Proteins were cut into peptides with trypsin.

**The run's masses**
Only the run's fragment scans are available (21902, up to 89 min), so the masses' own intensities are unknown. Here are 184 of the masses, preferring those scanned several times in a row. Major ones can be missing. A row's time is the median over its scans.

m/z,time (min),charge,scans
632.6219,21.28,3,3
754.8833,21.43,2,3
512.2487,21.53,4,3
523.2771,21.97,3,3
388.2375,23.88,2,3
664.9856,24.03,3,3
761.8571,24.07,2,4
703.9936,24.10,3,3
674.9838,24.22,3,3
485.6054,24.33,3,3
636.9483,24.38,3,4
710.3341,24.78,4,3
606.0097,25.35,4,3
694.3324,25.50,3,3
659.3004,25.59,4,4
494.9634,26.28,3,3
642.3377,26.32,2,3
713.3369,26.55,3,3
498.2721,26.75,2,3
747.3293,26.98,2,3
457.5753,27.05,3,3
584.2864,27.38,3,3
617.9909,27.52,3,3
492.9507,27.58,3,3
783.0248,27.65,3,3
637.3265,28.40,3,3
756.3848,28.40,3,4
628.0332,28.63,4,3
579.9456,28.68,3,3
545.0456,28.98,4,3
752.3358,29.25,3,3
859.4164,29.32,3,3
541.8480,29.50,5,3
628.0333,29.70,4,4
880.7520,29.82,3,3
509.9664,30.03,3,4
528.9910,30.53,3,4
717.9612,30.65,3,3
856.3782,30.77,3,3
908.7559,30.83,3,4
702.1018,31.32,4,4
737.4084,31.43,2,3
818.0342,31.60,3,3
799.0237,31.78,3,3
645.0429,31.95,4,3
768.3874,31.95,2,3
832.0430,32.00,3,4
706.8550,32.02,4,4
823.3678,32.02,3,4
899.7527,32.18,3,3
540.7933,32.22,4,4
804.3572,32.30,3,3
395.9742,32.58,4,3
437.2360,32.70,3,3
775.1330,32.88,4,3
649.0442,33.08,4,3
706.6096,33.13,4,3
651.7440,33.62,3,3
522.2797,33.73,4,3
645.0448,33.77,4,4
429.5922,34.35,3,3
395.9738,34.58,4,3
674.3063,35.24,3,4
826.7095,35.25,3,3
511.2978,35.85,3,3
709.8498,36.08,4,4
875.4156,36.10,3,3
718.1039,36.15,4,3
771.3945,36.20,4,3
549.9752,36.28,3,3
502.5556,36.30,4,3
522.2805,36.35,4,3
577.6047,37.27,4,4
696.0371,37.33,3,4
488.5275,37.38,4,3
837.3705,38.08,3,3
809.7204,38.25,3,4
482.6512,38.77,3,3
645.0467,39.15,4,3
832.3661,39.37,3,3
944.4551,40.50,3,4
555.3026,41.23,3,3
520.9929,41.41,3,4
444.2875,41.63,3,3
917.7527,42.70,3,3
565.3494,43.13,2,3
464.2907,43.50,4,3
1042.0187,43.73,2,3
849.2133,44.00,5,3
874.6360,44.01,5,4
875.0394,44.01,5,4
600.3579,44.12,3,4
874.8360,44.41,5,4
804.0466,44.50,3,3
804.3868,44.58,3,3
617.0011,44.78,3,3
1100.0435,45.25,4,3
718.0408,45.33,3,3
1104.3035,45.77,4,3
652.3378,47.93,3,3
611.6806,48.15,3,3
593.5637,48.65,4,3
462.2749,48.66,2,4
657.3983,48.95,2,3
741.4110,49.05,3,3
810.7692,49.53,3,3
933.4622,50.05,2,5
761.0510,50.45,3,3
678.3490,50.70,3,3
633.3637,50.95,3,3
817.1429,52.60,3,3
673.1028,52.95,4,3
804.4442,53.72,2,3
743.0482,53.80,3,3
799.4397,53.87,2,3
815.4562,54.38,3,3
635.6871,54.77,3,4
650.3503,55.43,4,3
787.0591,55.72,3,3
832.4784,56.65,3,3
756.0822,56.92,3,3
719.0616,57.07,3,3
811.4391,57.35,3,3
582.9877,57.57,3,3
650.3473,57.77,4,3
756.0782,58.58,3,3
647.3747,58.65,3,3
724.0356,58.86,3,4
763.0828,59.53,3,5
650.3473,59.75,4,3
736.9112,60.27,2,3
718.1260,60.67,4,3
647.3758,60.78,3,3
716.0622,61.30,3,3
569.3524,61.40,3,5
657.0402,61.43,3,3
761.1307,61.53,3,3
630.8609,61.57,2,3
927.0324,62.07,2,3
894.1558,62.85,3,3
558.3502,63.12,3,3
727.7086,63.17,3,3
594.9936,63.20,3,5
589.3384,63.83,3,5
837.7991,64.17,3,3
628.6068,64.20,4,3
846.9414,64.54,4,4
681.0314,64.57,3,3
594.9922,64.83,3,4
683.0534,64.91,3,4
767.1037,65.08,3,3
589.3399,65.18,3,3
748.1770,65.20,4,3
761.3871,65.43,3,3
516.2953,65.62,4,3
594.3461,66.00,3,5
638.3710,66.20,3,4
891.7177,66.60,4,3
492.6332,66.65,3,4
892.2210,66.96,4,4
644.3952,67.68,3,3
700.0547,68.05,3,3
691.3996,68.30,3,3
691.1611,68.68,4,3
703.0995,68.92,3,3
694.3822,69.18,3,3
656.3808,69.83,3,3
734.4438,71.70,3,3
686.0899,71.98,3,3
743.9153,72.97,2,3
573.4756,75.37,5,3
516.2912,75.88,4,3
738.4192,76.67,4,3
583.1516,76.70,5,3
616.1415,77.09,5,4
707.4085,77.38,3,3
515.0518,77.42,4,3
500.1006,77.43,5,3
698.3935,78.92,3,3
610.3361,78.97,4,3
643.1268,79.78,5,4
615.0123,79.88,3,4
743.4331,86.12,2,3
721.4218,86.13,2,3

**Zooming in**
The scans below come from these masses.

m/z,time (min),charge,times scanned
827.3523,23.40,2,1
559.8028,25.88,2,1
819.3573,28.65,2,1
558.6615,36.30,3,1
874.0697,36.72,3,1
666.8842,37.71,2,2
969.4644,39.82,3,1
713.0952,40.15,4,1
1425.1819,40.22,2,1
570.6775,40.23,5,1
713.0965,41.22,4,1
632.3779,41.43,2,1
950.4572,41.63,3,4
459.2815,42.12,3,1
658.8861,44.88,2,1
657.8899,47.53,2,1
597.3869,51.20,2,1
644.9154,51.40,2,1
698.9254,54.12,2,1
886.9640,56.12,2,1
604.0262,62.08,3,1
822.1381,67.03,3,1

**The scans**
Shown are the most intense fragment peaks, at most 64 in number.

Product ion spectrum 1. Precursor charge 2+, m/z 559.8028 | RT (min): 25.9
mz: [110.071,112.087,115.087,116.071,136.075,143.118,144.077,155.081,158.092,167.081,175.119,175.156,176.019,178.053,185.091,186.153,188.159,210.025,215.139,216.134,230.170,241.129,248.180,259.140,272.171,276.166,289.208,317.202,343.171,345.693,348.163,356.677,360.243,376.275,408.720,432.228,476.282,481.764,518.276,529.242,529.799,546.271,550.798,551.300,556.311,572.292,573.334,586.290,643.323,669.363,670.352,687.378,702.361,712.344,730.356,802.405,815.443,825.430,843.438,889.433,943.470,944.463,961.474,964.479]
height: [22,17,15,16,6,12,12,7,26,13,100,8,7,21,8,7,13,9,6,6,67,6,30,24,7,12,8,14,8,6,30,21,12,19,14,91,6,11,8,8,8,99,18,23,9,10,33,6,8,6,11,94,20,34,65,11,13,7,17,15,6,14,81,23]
Peptide call: [TMT6plex]-SDNPSITR (99%)
Annotation: 175.119 -> y1; 276.166 -> y2; 476.282 -> y4; 573.334 -> y5; 687.378 -> y6; 802.405 -> y7; 317.202 -> b1; 432.228 -> b2; 546.271 -> b3; 643.323 -> b4; 730.356 -> b5; 843.438 -> b6; 158.092 -> y1-NH3; 259.140 -> y2-NH3; 556.311 -> y5-NH3; 669.363 -> y6-H2O; 670.352 -> y6-NH3; 529.242 -> b3-NH3; 712.344 -> b5-H2O; 825.430 -> b6-H2O; 289.208 -> a1; 518.276 -> a3; 702.361 -> a5; 815.443 -> a6; 550.798 -> parent-H2O 2+; 167.081 -> int(PS-H2O); 185.091 -> int(PS); 215.139 -> int(IT); 112.087 -> imm R-NH3; 230.170 -> cleaved tag; 551.300 -> parent-H2O 2+ 13C

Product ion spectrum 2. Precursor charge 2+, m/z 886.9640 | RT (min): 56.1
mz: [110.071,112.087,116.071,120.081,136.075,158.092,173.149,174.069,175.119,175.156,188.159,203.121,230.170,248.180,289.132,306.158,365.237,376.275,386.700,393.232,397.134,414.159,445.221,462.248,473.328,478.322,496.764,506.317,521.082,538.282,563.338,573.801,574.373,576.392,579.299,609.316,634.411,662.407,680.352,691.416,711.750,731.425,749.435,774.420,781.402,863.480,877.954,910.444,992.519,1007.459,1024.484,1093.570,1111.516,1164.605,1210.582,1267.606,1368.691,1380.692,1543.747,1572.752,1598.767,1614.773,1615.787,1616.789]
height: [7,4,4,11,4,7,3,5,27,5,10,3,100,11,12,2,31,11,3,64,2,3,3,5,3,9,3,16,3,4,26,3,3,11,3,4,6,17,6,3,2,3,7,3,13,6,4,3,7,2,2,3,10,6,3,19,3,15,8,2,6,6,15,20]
Peptide call: [TMT6plex]-YIGVSNETAFGVMR (99%)
Annotation: 175.119 -> y1; 306.158 -> y2; 462.248 -> y4; 609.316 -> y5; 680.352 -> y6; 781.402 -> y7; 910.444 -> y8; 1024.484 -> y9; 1111.516 -> y10; 1210.582 -> y11; 1267.606 -> y12; 1380.692 -> y13; 393.232 -> b1; 506.317 -> b2; 563.338 -> b3; 662.407 -> b4; 749.435 -> b5; 863.480 -> b6; 992.519 -> b7; 1093.570 -> b8; 1164.605 -> b9; 1368.691 -> b11; 158.092 -> y1-NH3; 289.132 -> y2-NH3; 445.221 -> y4-NH3; 1007.459 -> y9-NH3; 731.425 -> b5-H2O; 365.237 -> a1; 478.322 -> a2; 634.411 -> a4; 877.954 -> parent-H2O 2+; 112.087 -> imm R-NH3; 120.081 -> imm F; 136.075 -> imm Y; 230.170 -> cleaved tag

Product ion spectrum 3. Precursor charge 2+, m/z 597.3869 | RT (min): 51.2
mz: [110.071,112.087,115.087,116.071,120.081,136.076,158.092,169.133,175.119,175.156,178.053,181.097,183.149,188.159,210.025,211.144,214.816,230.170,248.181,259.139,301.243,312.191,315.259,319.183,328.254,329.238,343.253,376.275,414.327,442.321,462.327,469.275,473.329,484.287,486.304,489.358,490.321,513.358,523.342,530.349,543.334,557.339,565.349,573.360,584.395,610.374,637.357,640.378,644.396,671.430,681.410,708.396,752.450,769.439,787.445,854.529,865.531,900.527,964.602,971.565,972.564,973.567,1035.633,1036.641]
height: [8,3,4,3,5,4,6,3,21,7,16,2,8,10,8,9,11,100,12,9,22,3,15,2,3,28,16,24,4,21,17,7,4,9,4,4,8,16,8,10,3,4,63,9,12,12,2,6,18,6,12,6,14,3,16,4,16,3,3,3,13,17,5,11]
Peptide call: [TMT6plex]-VLAASFK[TMT6plex] (99%)
Annotation: 376.275 -> y1; 523.342 -> y2; 610.374 -> y3; 681.410 -> y4; 752.450 -> y5; 865.531 -> y6; 329.238 -> b1; 442.321 -> b2; 513.358 -> b3; 584.395 -> b4; 671.430 -> b5; 301.243 -> a1; 414.327 -> a2; 120.081 -> imm F; 230.170 -> cleaved tag

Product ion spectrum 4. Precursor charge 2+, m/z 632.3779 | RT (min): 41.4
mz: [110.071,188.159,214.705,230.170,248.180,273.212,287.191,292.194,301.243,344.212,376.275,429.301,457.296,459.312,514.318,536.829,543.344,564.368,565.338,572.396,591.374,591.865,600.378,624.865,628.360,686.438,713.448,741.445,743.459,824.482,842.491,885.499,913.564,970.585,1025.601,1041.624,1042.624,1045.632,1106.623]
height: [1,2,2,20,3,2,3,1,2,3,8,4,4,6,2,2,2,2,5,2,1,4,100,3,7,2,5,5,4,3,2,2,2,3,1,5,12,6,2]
Peptide call: [TMT6plex]-GGLGNLM[Oxidation]K[TMT6plex] (90%)
Annotation: 376.275 -> y1; 287.191 -> b1; 344.212 -> b2; 457.296 -> b3; 514.318 -> b4; 628.360 -> b5; 741.445 -> b6; 459.312 -> y2-CH4SO; 572.396 -> y3-CH4SO; 686.438 -> y4-CH4SO; 743.459 -> y5-CH4SO; 913.564 -> y7-CH4SO; 824.482 -> b7-CH4SO; 429.301 -> a3; 713.448 -> a6; 600.378 -> parent-CH4SO 2+; 230.170 -> cleaved tag

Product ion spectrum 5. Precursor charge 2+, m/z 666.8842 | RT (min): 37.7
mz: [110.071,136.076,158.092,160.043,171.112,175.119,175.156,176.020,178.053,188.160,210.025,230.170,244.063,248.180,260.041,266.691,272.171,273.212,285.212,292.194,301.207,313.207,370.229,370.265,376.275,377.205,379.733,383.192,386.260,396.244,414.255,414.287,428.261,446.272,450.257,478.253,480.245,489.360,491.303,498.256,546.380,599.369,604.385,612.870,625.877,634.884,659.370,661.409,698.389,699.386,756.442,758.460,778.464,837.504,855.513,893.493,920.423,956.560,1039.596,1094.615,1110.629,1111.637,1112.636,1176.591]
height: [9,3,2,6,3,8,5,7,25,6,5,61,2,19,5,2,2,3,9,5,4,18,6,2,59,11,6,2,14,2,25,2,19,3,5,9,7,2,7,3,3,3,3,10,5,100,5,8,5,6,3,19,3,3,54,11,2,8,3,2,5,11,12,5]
Peptide call: [TMT6plex]-M[Oxidation]TPPGLDK[TMT6plex] (99%)
Annotation: 376.275 -> y1; 491.303 -> y2; 604.385 -> y3; 661.409 -> y4; 758.460 -> y5; 379.733 -> y5 2+; 855.513 -> y6; 428.261 -> y6 2+; 956.560 -> y7; 377.205 -> b1; 478.253 -> b2; 837.504 -> y6-H2O; 414.255 -> b2-CH4SO; 778.464 -> b6-CH4SO; 893.493 -> b7-CH4SO; 450.257 -> a2; 634.884 -> parent-CH4SO 2+; 383.192 -> int(PGLD); 480.245 -> int(PPGLD); 230.170 -> cleaved tag

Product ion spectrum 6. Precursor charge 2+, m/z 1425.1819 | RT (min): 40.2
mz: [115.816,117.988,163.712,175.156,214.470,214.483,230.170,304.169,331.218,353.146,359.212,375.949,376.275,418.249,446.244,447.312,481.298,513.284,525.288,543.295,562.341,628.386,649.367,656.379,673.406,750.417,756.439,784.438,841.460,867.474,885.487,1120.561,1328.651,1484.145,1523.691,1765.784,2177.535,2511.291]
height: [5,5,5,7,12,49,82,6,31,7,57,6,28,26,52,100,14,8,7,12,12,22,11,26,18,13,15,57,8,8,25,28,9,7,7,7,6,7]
Peptide call: [TMT6plex]-ESPLQTPTEDGSEEPGSETSDAK[TMT6plex] (99%)
Annotation: 376.275 -> y1; 447.312 -> y2; 562.341 -> y3; 649.367 -> y4; 750.417 -> y5; 1120.561 -> y9; 359.212 -> b1; 446.244 -> b2; 543.295 -> b3; 656.379 -> b4; 784.438 -> b5; 885.487 -> b6; 525.288 -> b3-H2O; 867.474 -> b6-H2O; 331.218 -> a1; 418.249 -> a2; 628.386 -> a4; 756.439 -> a5; 230.170 -> cleaved tag

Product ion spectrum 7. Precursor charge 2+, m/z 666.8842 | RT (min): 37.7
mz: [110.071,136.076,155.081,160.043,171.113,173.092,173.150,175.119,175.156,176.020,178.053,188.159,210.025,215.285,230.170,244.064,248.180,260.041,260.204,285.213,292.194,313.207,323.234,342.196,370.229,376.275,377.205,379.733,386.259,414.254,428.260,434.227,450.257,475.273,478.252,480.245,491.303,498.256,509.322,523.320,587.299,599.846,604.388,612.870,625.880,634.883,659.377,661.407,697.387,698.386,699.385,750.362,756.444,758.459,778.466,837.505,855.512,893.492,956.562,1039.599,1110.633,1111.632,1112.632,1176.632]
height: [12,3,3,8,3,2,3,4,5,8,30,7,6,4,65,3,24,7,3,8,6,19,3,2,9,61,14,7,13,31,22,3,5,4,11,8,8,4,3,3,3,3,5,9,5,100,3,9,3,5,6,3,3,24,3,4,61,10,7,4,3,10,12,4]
Same precursor as scan 5 and at about the same time. Recurring here: that scan's y2, y3, y4, y5, y5 2+, y6, y6 2+ and y7.
Peptide call: [TMT6plex]-M[Oxidation]TPPGLDK[TMT6plex] (99%)
Annotation: 376.275 -> y1; 491.303 -> y2; 604.388 -> y3; 661.407 -> y4; 758.459 -> y5; 379.733 -> y5 2+; 855.512 -> y6; 428.260 -> y6 2+; 956.562 -> y7; 377.205 -> b1; 478.252 -> b2; 837.505 -> y6-H2O; 414.254 -> b2-CH4SO; 778.466 -> b6-CH4SO; 893.492 -> b7-CH4SO; 450.257 -> a2; 634.883 -> parent-CH4SO 2+; 480.245 -> int(PPGLD); 230.170 -> cleaved tag

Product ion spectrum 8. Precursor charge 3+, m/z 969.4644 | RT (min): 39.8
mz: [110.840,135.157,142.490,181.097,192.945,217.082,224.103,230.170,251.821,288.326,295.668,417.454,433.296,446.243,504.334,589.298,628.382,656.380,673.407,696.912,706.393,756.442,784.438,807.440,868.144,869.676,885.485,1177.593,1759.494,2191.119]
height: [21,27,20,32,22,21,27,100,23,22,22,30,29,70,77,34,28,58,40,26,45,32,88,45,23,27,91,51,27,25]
Peptide call: none found

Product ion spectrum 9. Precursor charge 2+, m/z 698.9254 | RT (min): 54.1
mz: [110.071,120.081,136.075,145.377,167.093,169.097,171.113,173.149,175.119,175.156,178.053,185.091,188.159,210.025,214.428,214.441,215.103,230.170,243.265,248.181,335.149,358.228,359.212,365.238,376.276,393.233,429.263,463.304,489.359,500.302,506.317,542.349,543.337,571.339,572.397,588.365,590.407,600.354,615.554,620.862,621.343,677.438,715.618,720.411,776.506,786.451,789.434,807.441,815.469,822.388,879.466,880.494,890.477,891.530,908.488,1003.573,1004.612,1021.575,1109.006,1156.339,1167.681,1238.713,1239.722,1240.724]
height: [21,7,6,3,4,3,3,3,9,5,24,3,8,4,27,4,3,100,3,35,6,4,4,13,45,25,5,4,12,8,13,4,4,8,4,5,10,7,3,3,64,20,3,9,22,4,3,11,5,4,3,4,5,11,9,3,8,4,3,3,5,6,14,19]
Peptide call: [TMT6plex]-YLDVSTLK[TMT6plex] (99%)
Annotation: 376.276 -> y1; 489.359 -> y2; 590.407 -> y3; 677.438 -> y4; 776.506 -> y5; 891.530 -> y6; 1004.612 -> y7; 393.233 -> b1; 506.317 -> b2; 621.343 -> b3; 720.411 -> b4; 807.441 -> b5; 908.488 -> b6; 1021.575 -> b7; 572.397 -> y3-H2O; 789.434 -> b5-H2O; 890.477 -> b6-H2O; 1003.573 -> b7-H2O; 365.238 -> a1; 880.494 -> a6; 215.103 -> int(DV); 136.075 -> imm Y; 230.170 -> cleaved tag

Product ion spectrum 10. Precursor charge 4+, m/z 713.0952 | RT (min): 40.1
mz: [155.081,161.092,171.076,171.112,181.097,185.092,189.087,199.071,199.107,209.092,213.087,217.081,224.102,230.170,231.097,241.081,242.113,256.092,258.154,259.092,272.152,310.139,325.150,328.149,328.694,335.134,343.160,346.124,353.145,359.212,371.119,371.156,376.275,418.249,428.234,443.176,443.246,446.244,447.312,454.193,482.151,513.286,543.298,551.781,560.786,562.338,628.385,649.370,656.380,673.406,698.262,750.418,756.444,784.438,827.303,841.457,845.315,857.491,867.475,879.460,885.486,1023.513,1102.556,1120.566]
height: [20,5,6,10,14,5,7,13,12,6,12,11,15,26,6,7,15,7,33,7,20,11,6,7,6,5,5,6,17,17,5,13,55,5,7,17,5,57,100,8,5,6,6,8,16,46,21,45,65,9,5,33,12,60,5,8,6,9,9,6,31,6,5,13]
Same neutral mass as scan 6, at another charge and at about the same time. The peaks in common include scan 6's b5, b6, y1, y2, y3, y4, y5 and y9.
Peptide call: [TMT6plex]-ESPLQTPTEDGSEEPGSETSDAK[TMT6plex] (99%)
Annotation: 376.275 -> y1; 447.312 -> y2; 562.338 -> y3; 649.370 -> y4; 750.418 -> y5; 879.460 -> y6; 1023.513 -> y8; 1120.566 -> y9; 560.786 -> y9 2+; 359.212 -> b1; 446.244 -> b2; 543.298 -> b3; 656.380 -> b4; 784.438 -> b5; 885.486 -> b6; 1102.556 -> y9-H2O; 551.781 -> y9-H2O 2+; 428.234 -> b2-H2O; 867.475 -> b6-H2O; 418.249 -> a2; 628.385 -> a4; 756.444 -> a5; 857.491 -> a6; 155.081 -> int(PG); 161.092 -> int(TS-CO); 171.076 -> int(TS-H2O); 171.112 -> int(TP-CO); 181.097 -> int(TP-H2O); 185.092 -> int(SP); 189.087 -> int(TS); 199.071 -> int(SE-H2O); 199.107 -> int(TP); 213.087 -> int(TE-H2O); 217.081 -> int(SE); 224.102 -> int(PGS-H2O); 231.097 -> int(TE); 241.081 -> int(EE-H2O); 242.113 -> int(PGS); 259.092 -> int(EE); 310.139 -> int(PTE-H2O); 328.149 -> int(PTE); 346.124 -> int(TED); 371.156 -> int(EPGS); 443.176 -> int(PTED); 230.170 -> cleaved tag

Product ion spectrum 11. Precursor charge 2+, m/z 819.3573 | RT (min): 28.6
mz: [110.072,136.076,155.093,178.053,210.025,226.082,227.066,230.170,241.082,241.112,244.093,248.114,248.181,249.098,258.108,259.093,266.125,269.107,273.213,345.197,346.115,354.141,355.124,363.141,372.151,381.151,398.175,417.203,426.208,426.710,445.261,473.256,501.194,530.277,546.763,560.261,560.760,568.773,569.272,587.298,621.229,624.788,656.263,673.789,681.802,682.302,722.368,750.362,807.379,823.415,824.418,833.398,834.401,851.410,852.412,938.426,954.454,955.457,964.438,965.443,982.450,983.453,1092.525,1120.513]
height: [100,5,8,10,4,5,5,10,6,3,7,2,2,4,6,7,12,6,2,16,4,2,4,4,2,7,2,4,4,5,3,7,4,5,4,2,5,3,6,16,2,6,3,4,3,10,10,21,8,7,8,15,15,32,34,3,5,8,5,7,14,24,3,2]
Peptide call: [TMT6plex]-DQGGYTMHQDQE (99%)
Annotation: 656.263 -> y5; 345.197 -> b1; 473.256 -> b2; 530.277 -> b3; 587.298 -> b4; 750.362 -> b5; 851.410 -> b6; 982.450 -> b7; 560.261 -> b8 2+; 681.802 -> b10 2+; 258.108 -> y2-H2O; 259.093 -> y2-NH3; 501.194 -> y4-H2O; 833.398 -> b6-H2O; 964.438 -> b7-H2O; 445.261 -> a2; 722.368 -> a5; 823.415 -> a6; 954.454 -> a7; 241.112 -> int(MH-CO); 244.093 -> int(QD); 266.125 -> int(HQ); 269.107 -> int(MH); 372.151 -> int(QDQ); 381.151 -> int(HQD); 110.072 -> imm H; 136.076 -> imm Y; 230.170 -> cleaved tag; 824.418 -> a6 13C; 834.401 -> b6-H2O 13C; 852.412 -> b6 13C

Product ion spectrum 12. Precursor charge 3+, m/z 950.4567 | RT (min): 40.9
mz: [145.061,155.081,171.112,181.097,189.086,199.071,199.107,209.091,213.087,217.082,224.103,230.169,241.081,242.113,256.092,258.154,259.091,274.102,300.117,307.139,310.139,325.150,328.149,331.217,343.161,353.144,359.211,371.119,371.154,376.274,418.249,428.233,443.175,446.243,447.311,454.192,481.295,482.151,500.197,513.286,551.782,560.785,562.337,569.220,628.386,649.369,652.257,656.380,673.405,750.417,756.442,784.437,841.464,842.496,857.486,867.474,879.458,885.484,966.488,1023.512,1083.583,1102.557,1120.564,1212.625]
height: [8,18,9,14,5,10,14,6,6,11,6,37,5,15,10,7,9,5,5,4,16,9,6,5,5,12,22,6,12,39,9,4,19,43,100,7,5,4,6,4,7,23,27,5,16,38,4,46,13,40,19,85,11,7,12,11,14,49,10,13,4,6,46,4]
Same neutral mass as scan 6, at another charge. The peaks in common include scan 6's b5, b6, y1, y2, y3, y4, y5 and y9.
Peptide call: [TMT6plex]-ESPLQTPTEDGSEEPGSETSDAK[TMT6plex] (99%)
Annotation: 376.274 -> y1; 447.311 -> y2; 562.337 -> y3; 649.369 -> y4; 750.417 -> y5; 879.458 -> y6; 966.488 -> y7; 1023.512 -> y8; 1120.564 -> y9; 560.785 -> y9 2+; 359.211 -> b1; 446.243 -> b2; 656.380 -> b4; 784.437 -> b5; 885.484 -> b6; 1083.583 -> b8; 1212.625 -> b9; 1102.557 -> y9-H2O; 551.782 -> y9-H2O 2+; 428.233 -> b2-H2O; 867.474 -> b6-H2O; 331.217 -> a1; 418.249 -> a2; 628.386 -> a4; 756.442 -> a5; 857.486 -> a6; 145.061 -> int(GS); 155.081 -> int(PG); 171.112 -> int(TP-CO); 181.097 -> int(TP-H2O); 189.086 -> int(TS); 199.071 -> int(SE-H2O); 199.107 -> int(TP); 217.082 -> int(SE); 224.103 -> int(PGS-H2O); 241.081 -> int(EE-H2O); 242.113 -> int(PGS); 256.092 -> int(GSE-H2O); 259.091 -> int(EE); 274.102 -> int(GSE); 310.139 -> int(PTE-H2O); 328.149 -> int(PTE); 371.154 -> int(EPGS); 443.175 -> int(PTED); 500.197 -> int(PTEDG); 230.169 -> cleaved tag

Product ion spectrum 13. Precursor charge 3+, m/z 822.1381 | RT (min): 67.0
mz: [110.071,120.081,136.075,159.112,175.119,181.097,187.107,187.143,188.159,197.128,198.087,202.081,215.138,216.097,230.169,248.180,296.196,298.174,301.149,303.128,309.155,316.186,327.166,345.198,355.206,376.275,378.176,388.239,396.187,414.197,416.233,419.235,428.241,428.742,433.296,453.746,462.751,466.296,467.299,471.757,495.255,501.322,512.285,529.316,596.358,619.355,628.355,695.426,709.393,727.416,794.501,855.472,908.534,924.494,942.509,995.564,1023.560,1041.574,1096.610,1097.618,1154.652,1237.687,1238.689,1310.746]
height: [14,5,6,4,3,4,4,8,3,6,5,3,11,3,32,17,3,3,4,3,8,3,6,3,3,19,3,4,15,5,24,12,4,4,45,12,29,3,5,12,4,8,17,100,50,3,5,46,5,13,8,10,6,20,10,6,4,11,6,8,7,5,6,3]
Peptide call: [TMT6plex]-DAIPTQSVLTITSNVVYGK[TMT6plex] (99%)
Annotation: 376.275 -> y1; 433.296 -> y2; 596.358 -> y3; 695.426 -> y4; 794.501 -> y5; 908.534 -> y6; 995.564 -> y7; 1096.610 -> y8; 1310.746 -> y10; 345.198 -> b1; 416.233 -> b2; 529.316 -> b3; 727.416 -> b5; 855.472 -> b6; 942.509 -> b7; 1041.574 -> b8; 1154.652 -> b9; 924.494 -> b7-H2O; 1023.560 -> b8-H2O; 1237.687 -> b10-H2O; 1238.689 -> b10-NH3; 388.239 -> a2; 501.322 -> a3; 159.112 -> int(SV-CO); 187.107 -> int(SV); 187.143 -> int(LT-CO); 197.128 -> int(LT-H2O); 198.087 -> int(QS-H2O); 202.081 -> int(SN); 215.138 -> int(LT); 216.097 -> int(QS); 298.174 -> int(TIT-H2O); 301.149 -> int(SNV); 303.128 -> int(TSN); 309.155 -> int(PTQ-H2O); 316.186 -> int(TIT); 327.166 -> int(PTQ); 414.197 -> int(PTQS); 136.075 -> imm Y; 230.169 -> cleaved tag; 1097.618 -> y8 13C

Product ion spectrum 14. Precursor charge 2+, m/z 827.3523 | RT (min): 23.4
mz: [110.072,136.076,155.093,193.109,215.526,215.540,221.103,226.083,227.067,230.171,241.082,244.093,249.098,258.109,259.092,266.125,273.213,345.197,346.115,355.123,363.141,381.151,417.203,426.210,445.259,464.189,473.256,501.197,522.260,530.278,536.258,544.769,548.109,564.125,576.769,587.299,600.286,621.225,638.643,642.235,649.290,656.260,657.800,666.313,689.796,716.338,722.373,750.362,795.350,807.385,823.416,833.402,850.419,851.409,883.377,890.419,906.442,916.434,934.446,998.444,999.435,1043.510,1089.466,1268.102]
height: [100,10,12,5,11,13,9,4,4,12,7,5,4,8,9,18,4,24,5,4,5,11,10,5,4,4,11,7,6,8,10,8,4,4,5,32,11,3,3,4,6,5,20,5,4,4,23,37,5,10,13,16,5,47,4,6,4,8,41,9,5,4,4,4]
Against scan 11, this peptide measures about 15.99 Da heavier. Shared peaks include that scan's b1, b2, b3, b4, b5, b6 and y5. Shifted by that mass, divided by the ion's charge: that scan's b7 to 998.444, b10 2+ to 689.796.
Peptide call: [TMT6plex]-DQGGYTM[Oxidation]HQDQE (99%)
Annotation: 656.260 -> y5; 345.197 -> b1; 473.256 -> b2; 530.278 -> b3; 587.299 -> b4; 750.362 -> b5; 851.409 -> b6; 998.444 -> b7; 689.796 -> b10 2+; 258.109 -> y2-H2O; 259.092 -> y2-NH3; 501.197 -> y4-H2O; 833.402 -> b6-H2O; 934.446 -> b7-CH4SO; 445.259 -> a2; 823.416 -> a6; 795.350 -> parent-CH4SO 2+; 244.093 -> int(QD); 266.125 -> int(HQ); 381.151 -> int(HQD); 110.072 -> imm H; 136.076 -> imm Y; 230.171 -> cleaved tag

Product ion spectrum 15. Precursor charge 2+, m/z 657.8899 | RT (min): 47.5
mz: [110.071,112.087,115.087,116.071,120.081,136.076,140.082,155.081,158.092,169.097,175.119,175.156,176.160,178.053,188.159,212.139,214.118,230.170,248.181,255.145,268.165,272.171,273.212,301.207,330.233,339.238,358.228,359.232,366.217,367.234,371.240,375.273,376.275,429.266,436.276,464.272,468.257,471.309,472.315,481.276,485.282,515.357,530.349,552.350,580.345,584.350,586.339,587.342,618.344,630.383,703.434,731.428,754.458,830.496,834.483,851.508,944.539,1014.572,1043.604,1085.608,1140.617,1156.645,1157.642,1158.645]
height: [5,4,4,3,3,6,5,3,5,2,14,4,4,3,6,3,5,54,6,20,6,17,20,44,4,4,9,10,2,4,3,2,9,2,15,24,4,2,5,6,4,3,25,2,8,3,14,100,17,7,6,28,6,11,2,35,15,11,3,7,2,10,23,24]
Peptide call: [TMT6plex]-AYPGLVNVPR (99%)
Annotation: 175.119 -> y1; 272.171 -> y2; 371.240 -> y3; 485.282 -> y4; 584.350 -> y5; 754.458 -> y7; 851.508 -> y8; 1014.572 -> y9; 301.207 -> b1; 464.272 -> b2; 618.344 -> b4; 731.428 -> b5; 830.496 -> b6; 944.539 -> b7; 1043.604 -> b8; 158.092 -> y1-NH3; 255.145 -> y2-NH3; 468.257 -> y4-NH3; 834.483 -> y8-NH3; 273.212 -> a1; 436.276 -> a2; 703.434 -> a5; 155.081 -> int(PG); 214.118 -> int(VN); 268.165 -> int(PGL); 367.234 -> int(PGLV); 481.276 -> int(PGLVN); 580.345 -> int(PGLVNV); 112.087 -> imm R-NH3; 136.076 -> imm Y; 230.170 -> cleaved tag

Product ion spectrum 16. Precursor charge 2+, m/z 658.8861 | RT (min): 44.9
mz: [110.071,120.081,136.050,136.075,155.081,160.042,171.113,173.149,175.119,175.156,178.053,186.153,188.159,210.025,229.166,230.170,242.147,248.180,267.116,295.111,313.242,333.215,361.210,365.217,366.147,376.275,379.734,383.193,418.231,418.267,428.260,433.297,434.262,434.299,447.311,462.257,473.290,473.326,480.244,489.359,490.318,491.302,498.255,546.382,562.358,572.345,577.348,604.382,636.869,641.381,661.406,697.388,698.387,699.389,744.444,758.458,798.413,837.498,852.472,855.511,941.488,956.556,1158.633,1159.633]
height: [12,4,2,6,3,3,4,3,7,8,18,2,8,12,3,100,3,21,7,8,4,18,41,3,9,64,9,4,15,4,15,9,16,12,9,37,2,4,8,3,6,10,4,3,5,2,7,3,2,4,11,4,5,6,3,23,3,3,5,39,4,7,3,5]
Compared with scan 5, this peptide measures about 16.00 Da lighter. Recurring here: that scan's y2, y3, y4, y5, y5 2+, y6, y6 2+ and y7. Moved by the same mass: that scan's b1 to 361.210, b2 to 462.257.
Peptide call: [TMT6plex]-MTPPGLDK[TMT6plex] (99%)
Annotation: 376.275 -> y1; 491.302 -> y2; 604.382 -> y3; 661.406 -> y4; 758.458 -> y5; 379.734 -> y5 2+; 855.511 -> y6; 428.260 -> y6 2+; 956.556 -> y7; 361.210 -> b1; 462.257 -> b2; 941.488 -> b7; 473.290 -> y2-H2O; 837.498 -> y6-H2O; 333.215 -> a1; 434.262 -> a2; 155.081 -> int(PG); 171.113 -> int(GL); 365.217 -> int(PPGL); 383.193 -> int(PGLD); 480.244 -> int(PPGLD); 230.170 -> cleaved tag

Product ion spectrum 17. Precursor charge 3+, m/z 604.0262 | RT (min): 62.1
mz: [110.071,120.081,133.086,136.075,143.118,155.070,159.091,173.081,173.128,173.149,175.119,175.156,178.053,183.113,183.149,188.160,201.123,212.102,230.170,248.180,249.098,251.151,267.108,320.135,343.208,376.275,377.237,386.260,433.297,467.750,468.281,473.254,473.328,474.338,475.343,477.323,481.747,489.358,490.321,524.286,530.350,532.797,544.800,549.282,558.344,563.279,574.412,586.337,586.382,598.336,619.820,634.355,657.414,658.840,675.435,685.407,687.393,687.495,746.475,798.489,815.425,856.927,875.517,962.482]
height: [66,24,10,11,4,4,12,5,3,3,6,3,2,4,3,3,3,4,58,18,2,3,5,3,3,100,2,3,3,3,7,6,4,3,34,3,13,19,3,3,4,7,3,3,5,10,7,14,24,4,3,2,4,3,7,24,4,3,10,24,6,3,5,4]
Peptide call: [TMT6plex]-GEGLVLHEAWLK[TMT6plex] (99%)
Annotation: 376.275 -> y1; 489.358 -> y2; 675.435 -> y3; 746.475 -> y4; 875.517 -> y5; 473.254 -> b3; 586.337 -> b4; 685.407 -> b5; 798.489 -> b6; 468.281 -> b7 2+; 532.797 -> b8 2+; 558.344 -> a4; 657.414 -> a5; 249.098 -> int(HE-H2O); 251.151 -> int(LH); 267.108 -> int(HE); 110.071 -> imm H; 159.091 -> imm W; 230.170 -> cleaved tag

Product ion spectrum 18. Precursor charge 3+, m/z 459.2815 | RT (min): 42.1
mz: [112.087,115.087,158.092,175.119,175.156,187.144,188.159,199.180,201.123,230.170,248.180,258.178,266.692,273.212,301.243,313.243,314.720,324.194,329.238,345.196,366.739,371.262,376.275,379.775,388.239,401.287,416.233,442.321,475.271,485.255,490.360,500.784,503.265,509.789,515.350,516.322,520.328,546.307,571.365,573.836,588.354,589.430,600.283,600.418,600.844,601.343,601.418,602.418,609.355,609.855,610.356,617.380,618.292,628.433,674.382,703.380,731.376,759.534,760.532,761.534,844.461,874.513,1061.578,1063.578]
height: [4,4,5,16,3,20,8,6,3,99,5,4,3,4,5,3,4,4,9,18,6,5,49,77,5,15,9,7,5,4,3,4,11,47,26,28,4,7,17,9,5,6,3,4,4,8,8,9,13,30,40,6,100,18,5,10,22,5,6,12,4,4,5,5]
Peptide call: [TMT6plex]-DASDLLRK[TMT6plex] (99%)
Annotation: 376.275 -> y1; 266.692 -> y2 2+; 379.775 -> y4 2+; 516.322 -> y7 2+; 345.196 -> b1; 416.233 -> b2; 503.265 -> b3; 618.292 -> b4; 731.376 -> b5; 844.461 -> b6; 500.784 -> b7 2+; 515.350 -> y2-NH3; 258.178 -> y2-NH3 2+; 628.433 -> y3-NH3; 314.720 -> y3-NH3 2+; 371.262 -> y4-NH3 2+; 485.255 -> b3-H2O; 600.283 -> b4-H2O; 388.239 -> a2; 475.271 -> a3; 703.380 -> a5; 112.087 -> imm R-NH3; 230.170 -> cleaved tag

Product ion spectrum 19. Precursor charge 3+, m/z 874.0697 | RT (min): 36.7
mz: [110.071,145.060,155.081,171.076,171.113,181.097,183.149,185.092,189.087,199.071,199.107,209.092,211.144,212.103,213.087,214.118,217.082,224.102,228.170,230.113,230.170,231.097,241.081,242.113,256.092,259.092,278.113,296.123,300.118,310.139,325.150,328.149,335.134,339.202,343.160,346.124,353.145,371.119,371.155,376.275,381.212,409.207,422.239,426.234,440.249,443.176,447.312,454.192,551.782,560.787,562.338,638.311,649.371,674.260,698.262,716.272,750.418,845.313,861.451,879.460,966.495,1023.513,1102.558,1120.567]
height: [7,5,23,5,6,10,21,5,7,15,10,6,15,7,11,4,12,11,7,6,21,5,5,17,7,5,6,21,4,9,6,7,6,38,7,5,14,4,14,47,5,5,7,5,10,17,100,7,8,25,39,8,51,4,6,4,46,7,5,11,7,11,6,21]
Compared with scan 12, the neutral mass is about 229.16 Da lighter. Recurring here: that scan's y3, y4, y5, y6, y7, y8, y9 and y9 2+. Moved by the same mass: that scan's b2 to 217.082.
Peptide call: ESPLQTPTEDGSEEPGSETSDAK[TMT6plex] (90%)
Annotation: 376.275 -> y1; 447.312 -> y2; 562.338 -> y3; 649.371 -> y4; 750.418 -> y5; 879.460 -> y6; 966.495 -> y7; 1023.513 -> y8; 1120.567 -> y9; 560.787 -> y9 2+; 217.082 -> b2; 861.451 -> y6-H2O; 1102.558 -> y9-H2O; 551.782 -> y9-H2O 2+; 199.071 -> b2-H2O; 296.123 -> b3-H2O; 409.207 -> b4-H2O; 638.311 -> b6-H2O; 189.087 -> a2; 145.060 -> int(GS); 155.081 -> int(PG); 171.113 -> int(TP-CO); 181.097 -> int(TP-H2O); 183.149 -> int(PL-CO); 185.092 -> int(SP); 199.107 -> int(TP); 211.144 -> int(PL); 212.103 -> int(QT-H2O); 213.087 -> int(TE-H2O); 224.102 -> int(PGS-H2O); 230.113 -> int(QT); 231.097 -> int(TE); 241.081 -> int(EE-H2O); 242.113 -> int(PGS); 259.092 -> int(EE); 310.139 -> int(PTE-H2O); 328.149 -> int(PTE); 339.202 -> int(PLQ); 346.124 -> int(TED); 371.155 -> int(EPGS); 426.234 -> int(SPLQ); 440.249 -> int(PLQT); 443.176 -> int(PTED); 230.170 -> cleaved tag

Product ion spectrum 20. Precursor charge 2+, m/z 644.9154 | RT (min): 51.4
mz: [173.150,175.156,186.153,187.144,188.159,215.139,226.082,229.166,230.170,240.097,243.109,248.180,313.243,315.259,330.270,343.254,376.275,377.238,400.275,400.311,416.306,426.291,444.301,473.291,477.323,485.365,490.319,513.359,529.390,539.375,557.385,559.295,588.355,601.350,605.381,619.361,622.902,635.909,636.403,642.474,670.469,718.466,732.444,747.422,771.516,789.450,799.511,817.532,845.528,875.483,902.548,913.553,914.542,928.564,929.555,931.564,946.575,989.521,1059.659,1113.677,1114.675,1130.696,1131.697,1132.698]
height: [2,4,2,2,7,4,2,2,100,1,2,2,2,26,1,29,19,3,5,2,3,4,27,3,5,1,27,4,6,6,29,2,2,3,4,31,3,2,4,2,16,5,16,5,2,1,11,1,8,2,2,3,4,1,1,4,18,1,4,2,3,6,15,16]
Peptide call: [TMT6plex]-ITLIENK[TMT6plex] (99%)
Annotation: 376.275 -> y1; 490.319 -> y2; 619.361 -> y3; 732.444 -> y4; 845.528 -> y5; 946.575 -> y6; 343.254 -> b1; 444.301 -> b2; 557.385 -> b3; 670.469 -> b4; 799.511 -> b5; 913.553 -> b6; 473.291 -> y2-NH3; 601.350 -> y3-H2O; 928.564 -> y6-H2O; 929.555 -> y6-NH3; 426.291 -> b2-H2O; 539.375 -> b3-H2O; 315.259 -> a1; 416.306 -> a2; 529.390 -> a3; 642.474 -> a4; 771.516 -> a5; 635.909 -> parent-H2O 2+; 636.403 -> parent-NH3 2+; 187.144 -> int(TL-CO); 215.139 -> int(TL); 230.170 -> cleaved tag

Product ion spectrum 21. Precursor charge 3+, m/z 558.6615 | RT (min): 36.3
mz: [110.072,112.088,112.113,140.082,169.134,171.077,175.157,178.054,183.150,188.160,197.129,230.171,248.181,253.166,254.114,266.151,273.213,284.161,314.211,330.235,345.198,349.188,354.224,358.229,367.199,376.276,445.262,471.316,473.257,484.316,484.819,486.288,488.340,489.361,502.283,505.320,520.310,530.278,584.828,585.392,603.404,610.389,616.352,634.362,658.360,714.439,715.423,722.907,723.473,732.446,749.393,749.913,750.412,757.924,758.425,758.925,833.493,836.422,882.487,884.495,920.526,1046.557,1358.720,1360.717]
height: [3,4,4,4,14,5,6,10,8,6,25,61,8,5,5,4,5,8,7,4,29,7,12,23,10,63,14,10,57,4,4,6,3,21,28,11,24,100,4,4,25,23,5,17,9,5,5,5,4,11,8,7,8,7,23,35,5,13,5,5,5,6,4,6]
Peptide call: [TMT6plex]-QIRPLSDEEK[TMT6plex] selected as M+1 (99%)
Annotation: 376.276 -> y1; 505.320 -> y2; 253.166 -> y2 2+; 634.362 -> y3; 749.393 -> y4; 836.422 -> y5; 1046.557 -> y7; 358.229 -> b1; 471.316 -> b2; 314.211 -> b3 2+; 520.310 -> b7 2+; 584.828 -> b8 2+; 616.352 -> y3-H2O; 610.389 -> b3-NH3; 354.224 -> b4-NH3 2+; 330.235 -> a1; 112.088 -> imm R-NH3; 230.171 -> cleaved tag

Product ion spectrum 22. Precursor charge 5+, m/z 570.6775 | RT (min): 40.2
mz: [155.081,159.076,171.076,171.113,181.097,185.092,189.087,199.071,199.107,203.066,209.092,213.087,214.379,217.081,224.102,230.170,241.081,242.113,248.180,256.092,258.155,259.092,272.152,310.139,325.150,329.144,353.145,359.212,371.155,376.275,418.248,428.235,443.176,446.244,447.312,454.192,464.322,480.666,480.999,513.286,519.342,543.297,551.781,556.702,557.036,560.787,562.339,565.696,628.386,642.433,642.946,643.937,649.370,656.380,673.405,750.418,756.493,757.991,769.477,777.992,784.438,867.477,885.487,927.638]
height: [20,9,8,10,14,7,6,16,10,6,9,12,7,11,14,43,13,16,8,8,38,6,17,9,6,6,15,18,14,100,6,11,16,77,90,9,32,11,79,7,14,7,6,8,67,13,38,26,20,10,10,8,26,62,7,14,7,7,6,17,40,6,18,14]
Same neutral mass as scan 10, in a different charge state and at about the same time. Shared peaks include scan 10's b5, b6, y1, y2, y3, y4, y5 and y9 2+.
Peptide call: [TMT6plex]-ESPLQTPTEDGSEEPGSETSDAK[TMT6plex] (99%)
Annotation: 376.275 -> y1; 447.312 -> y2; 562.339 -> y3; 649.370 -> y4; 750.418 -> y5; 560.787 -> y9 2+; 359.212 -> b1; 446.244 -> b2; 543.297 -> b3; 656.380 -> b4; 784.438 -> b5; 885.487 -> b6; 551.781 -> y9-H2O 2+; 428.235 -> b2-H2O; 867.477 -> b6-H2O; 418.248 -> a2; 628.386 -> a4; 155.081 -> int(PG); 171.076 -> int(TS-H2O); 171.113 -> int(TP-CO); 181.097 -> int(TP-H2O); 185.092 -> int(SP); 189.087 -> int(TS); 199.071 -> int(SE-H2O); 199.107 -> int(TP); 203.066 -> int(SD); 217.081 -> int(SE); 224.102 -> int(PGS-H2O); 241.081 -> int(EE-H2O); 242.113 -> int(PGS); 259.092 -> int(EE); 371.155 -> int(EPGS); 443.176 -> int(PTED); 230.170 -> cleaved tag

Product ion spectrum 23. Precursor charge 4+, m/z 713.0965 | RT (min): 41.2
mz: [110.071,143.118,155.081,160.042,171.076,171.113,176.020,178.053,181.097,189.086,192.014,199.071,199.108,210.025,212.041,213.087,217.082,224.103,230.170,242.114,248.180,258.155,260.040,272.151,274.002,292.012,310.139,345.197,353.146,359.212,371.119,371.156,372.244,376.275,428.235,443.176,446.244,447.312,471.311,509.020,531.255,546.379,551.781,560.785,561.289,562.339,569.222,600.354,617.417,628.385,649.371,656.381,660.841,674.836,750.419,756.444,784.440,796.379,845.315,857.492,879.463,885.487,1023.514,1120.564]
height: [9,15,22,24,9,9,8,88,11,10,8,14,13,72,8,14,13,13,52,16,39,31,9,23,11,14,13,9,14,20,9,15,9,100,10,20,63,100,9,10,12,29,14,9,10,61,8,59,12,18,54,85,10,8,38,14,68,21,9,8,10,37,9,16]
The same precursor as scan 10. Shared peaks include that scan's y2, y3, y4, y5, y6, y8, y9 and y9 2+.
Peptide call: [TMT6plex]-ESPLQTPTEDGSEEPGSETSDAK[TMT6plex] (99%)
Annotation: 376.275 -> y1; 447.312 -> y2; 562.339 -> y3; 649.371 -> y4; 750.419 -> y5; 879.463 -> y6; 1023.514 -> y8; 1120.564 -> y9; 560.785 -> y9 2+; 359.212 -> b1; 446.244 -> b2; 656.381 -> b4; 784.440 -> b5; 885.487 -> b6; 551.781 -> y9-H2O 2+; 428.235 -> b2-H2O; 628.385 -> a4; 756.444 -> a5; 857.492 -> a6; 155.081 -> int(PG); 171.076 -> int(TS-H2O); 171.113 -> int(TP-CO); 181.097 -> int(TP-H2O); 189.086 -> int(TS); 199.071 -> int(SE-H2O); 199.108 -> int(TP); 217.082 -> int(SE); 224.103 -> int(PGS-H2O); 242.114 -> int(PGS); 371.156 -> int(EPGS); 443.176 -> int(PTED); 230.170 -> cleaved tag; 561.289 -> y9 2+ 13C

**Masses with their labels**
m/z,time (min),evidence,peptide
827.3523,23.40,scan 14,[TMT6plex]-DQGGYTM[Oxidation]HQDQE
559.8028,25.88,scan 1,[TMT6plex]-SDNPSITR
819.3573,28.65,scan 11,[TMT6plex]-DQGGYTMHQDQE
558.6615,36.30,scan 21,[TMT6plex]-QIRPLSDEEK[TMT6plex] selected as M+1
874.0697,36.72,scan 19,ESPLQTPTEDGSEEPGSETSDAK[TMT6plex]
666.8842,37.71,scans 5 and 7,[TMT6plex]-M[Oxidation]TPPGLDK[TMT6plex]
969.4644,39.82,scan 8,no label
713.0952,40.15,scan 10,[TMT6plex]-ESPLQTPTEDGSEEPGSETSDAK[TMT6plex]
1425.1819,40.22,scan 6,[TMT6plex]-ESPLQTPTEDGSEEPGSETSDAK[TMT6plex]
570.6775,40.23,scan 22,[TMT6plex]-ESPLQTPTEDGSEEPGSETSDAK[TMT6plex]
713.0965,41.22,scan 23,[TMT6plex]-ESPLQTPTEDGSEEPGSETSDAK[TMT6plex]
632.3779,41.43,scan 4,[TMT6plex]-GGLGNLM[Oxidation]K[TMT6plex]
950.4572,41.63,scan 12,[TMT6plex]-ESPLQTPTEDGSEEPGSETSDAK[TMT6plex]
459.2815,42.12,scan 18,[TMT6plex]-DASDLLRK[TMT6plex]
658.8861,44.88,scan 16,[TMT6plex]-MTPPGLDK[TMT6plex]
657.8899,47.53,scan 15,[TMT6plex]-AYPGLVNVPR
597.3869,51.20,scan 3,[TMT6plex]-VLAASFK[TMT6plex]
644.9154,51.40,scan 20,[TMT6plex]-ITLIENK[TMT6plex]
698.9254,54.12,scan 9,[TMT6plex]-YLDVSTLK[TMT6plex]
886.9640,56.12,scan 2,[TMT6plex]-YIGVSNETAFGVMR
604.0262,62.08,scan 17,[TMT6plex]-GEGLVLHEAWLK[TMT6plex]
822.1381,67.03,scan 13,[TMT6plex]-DAIPTQSVLTITSNVVYGK[TMT6plex]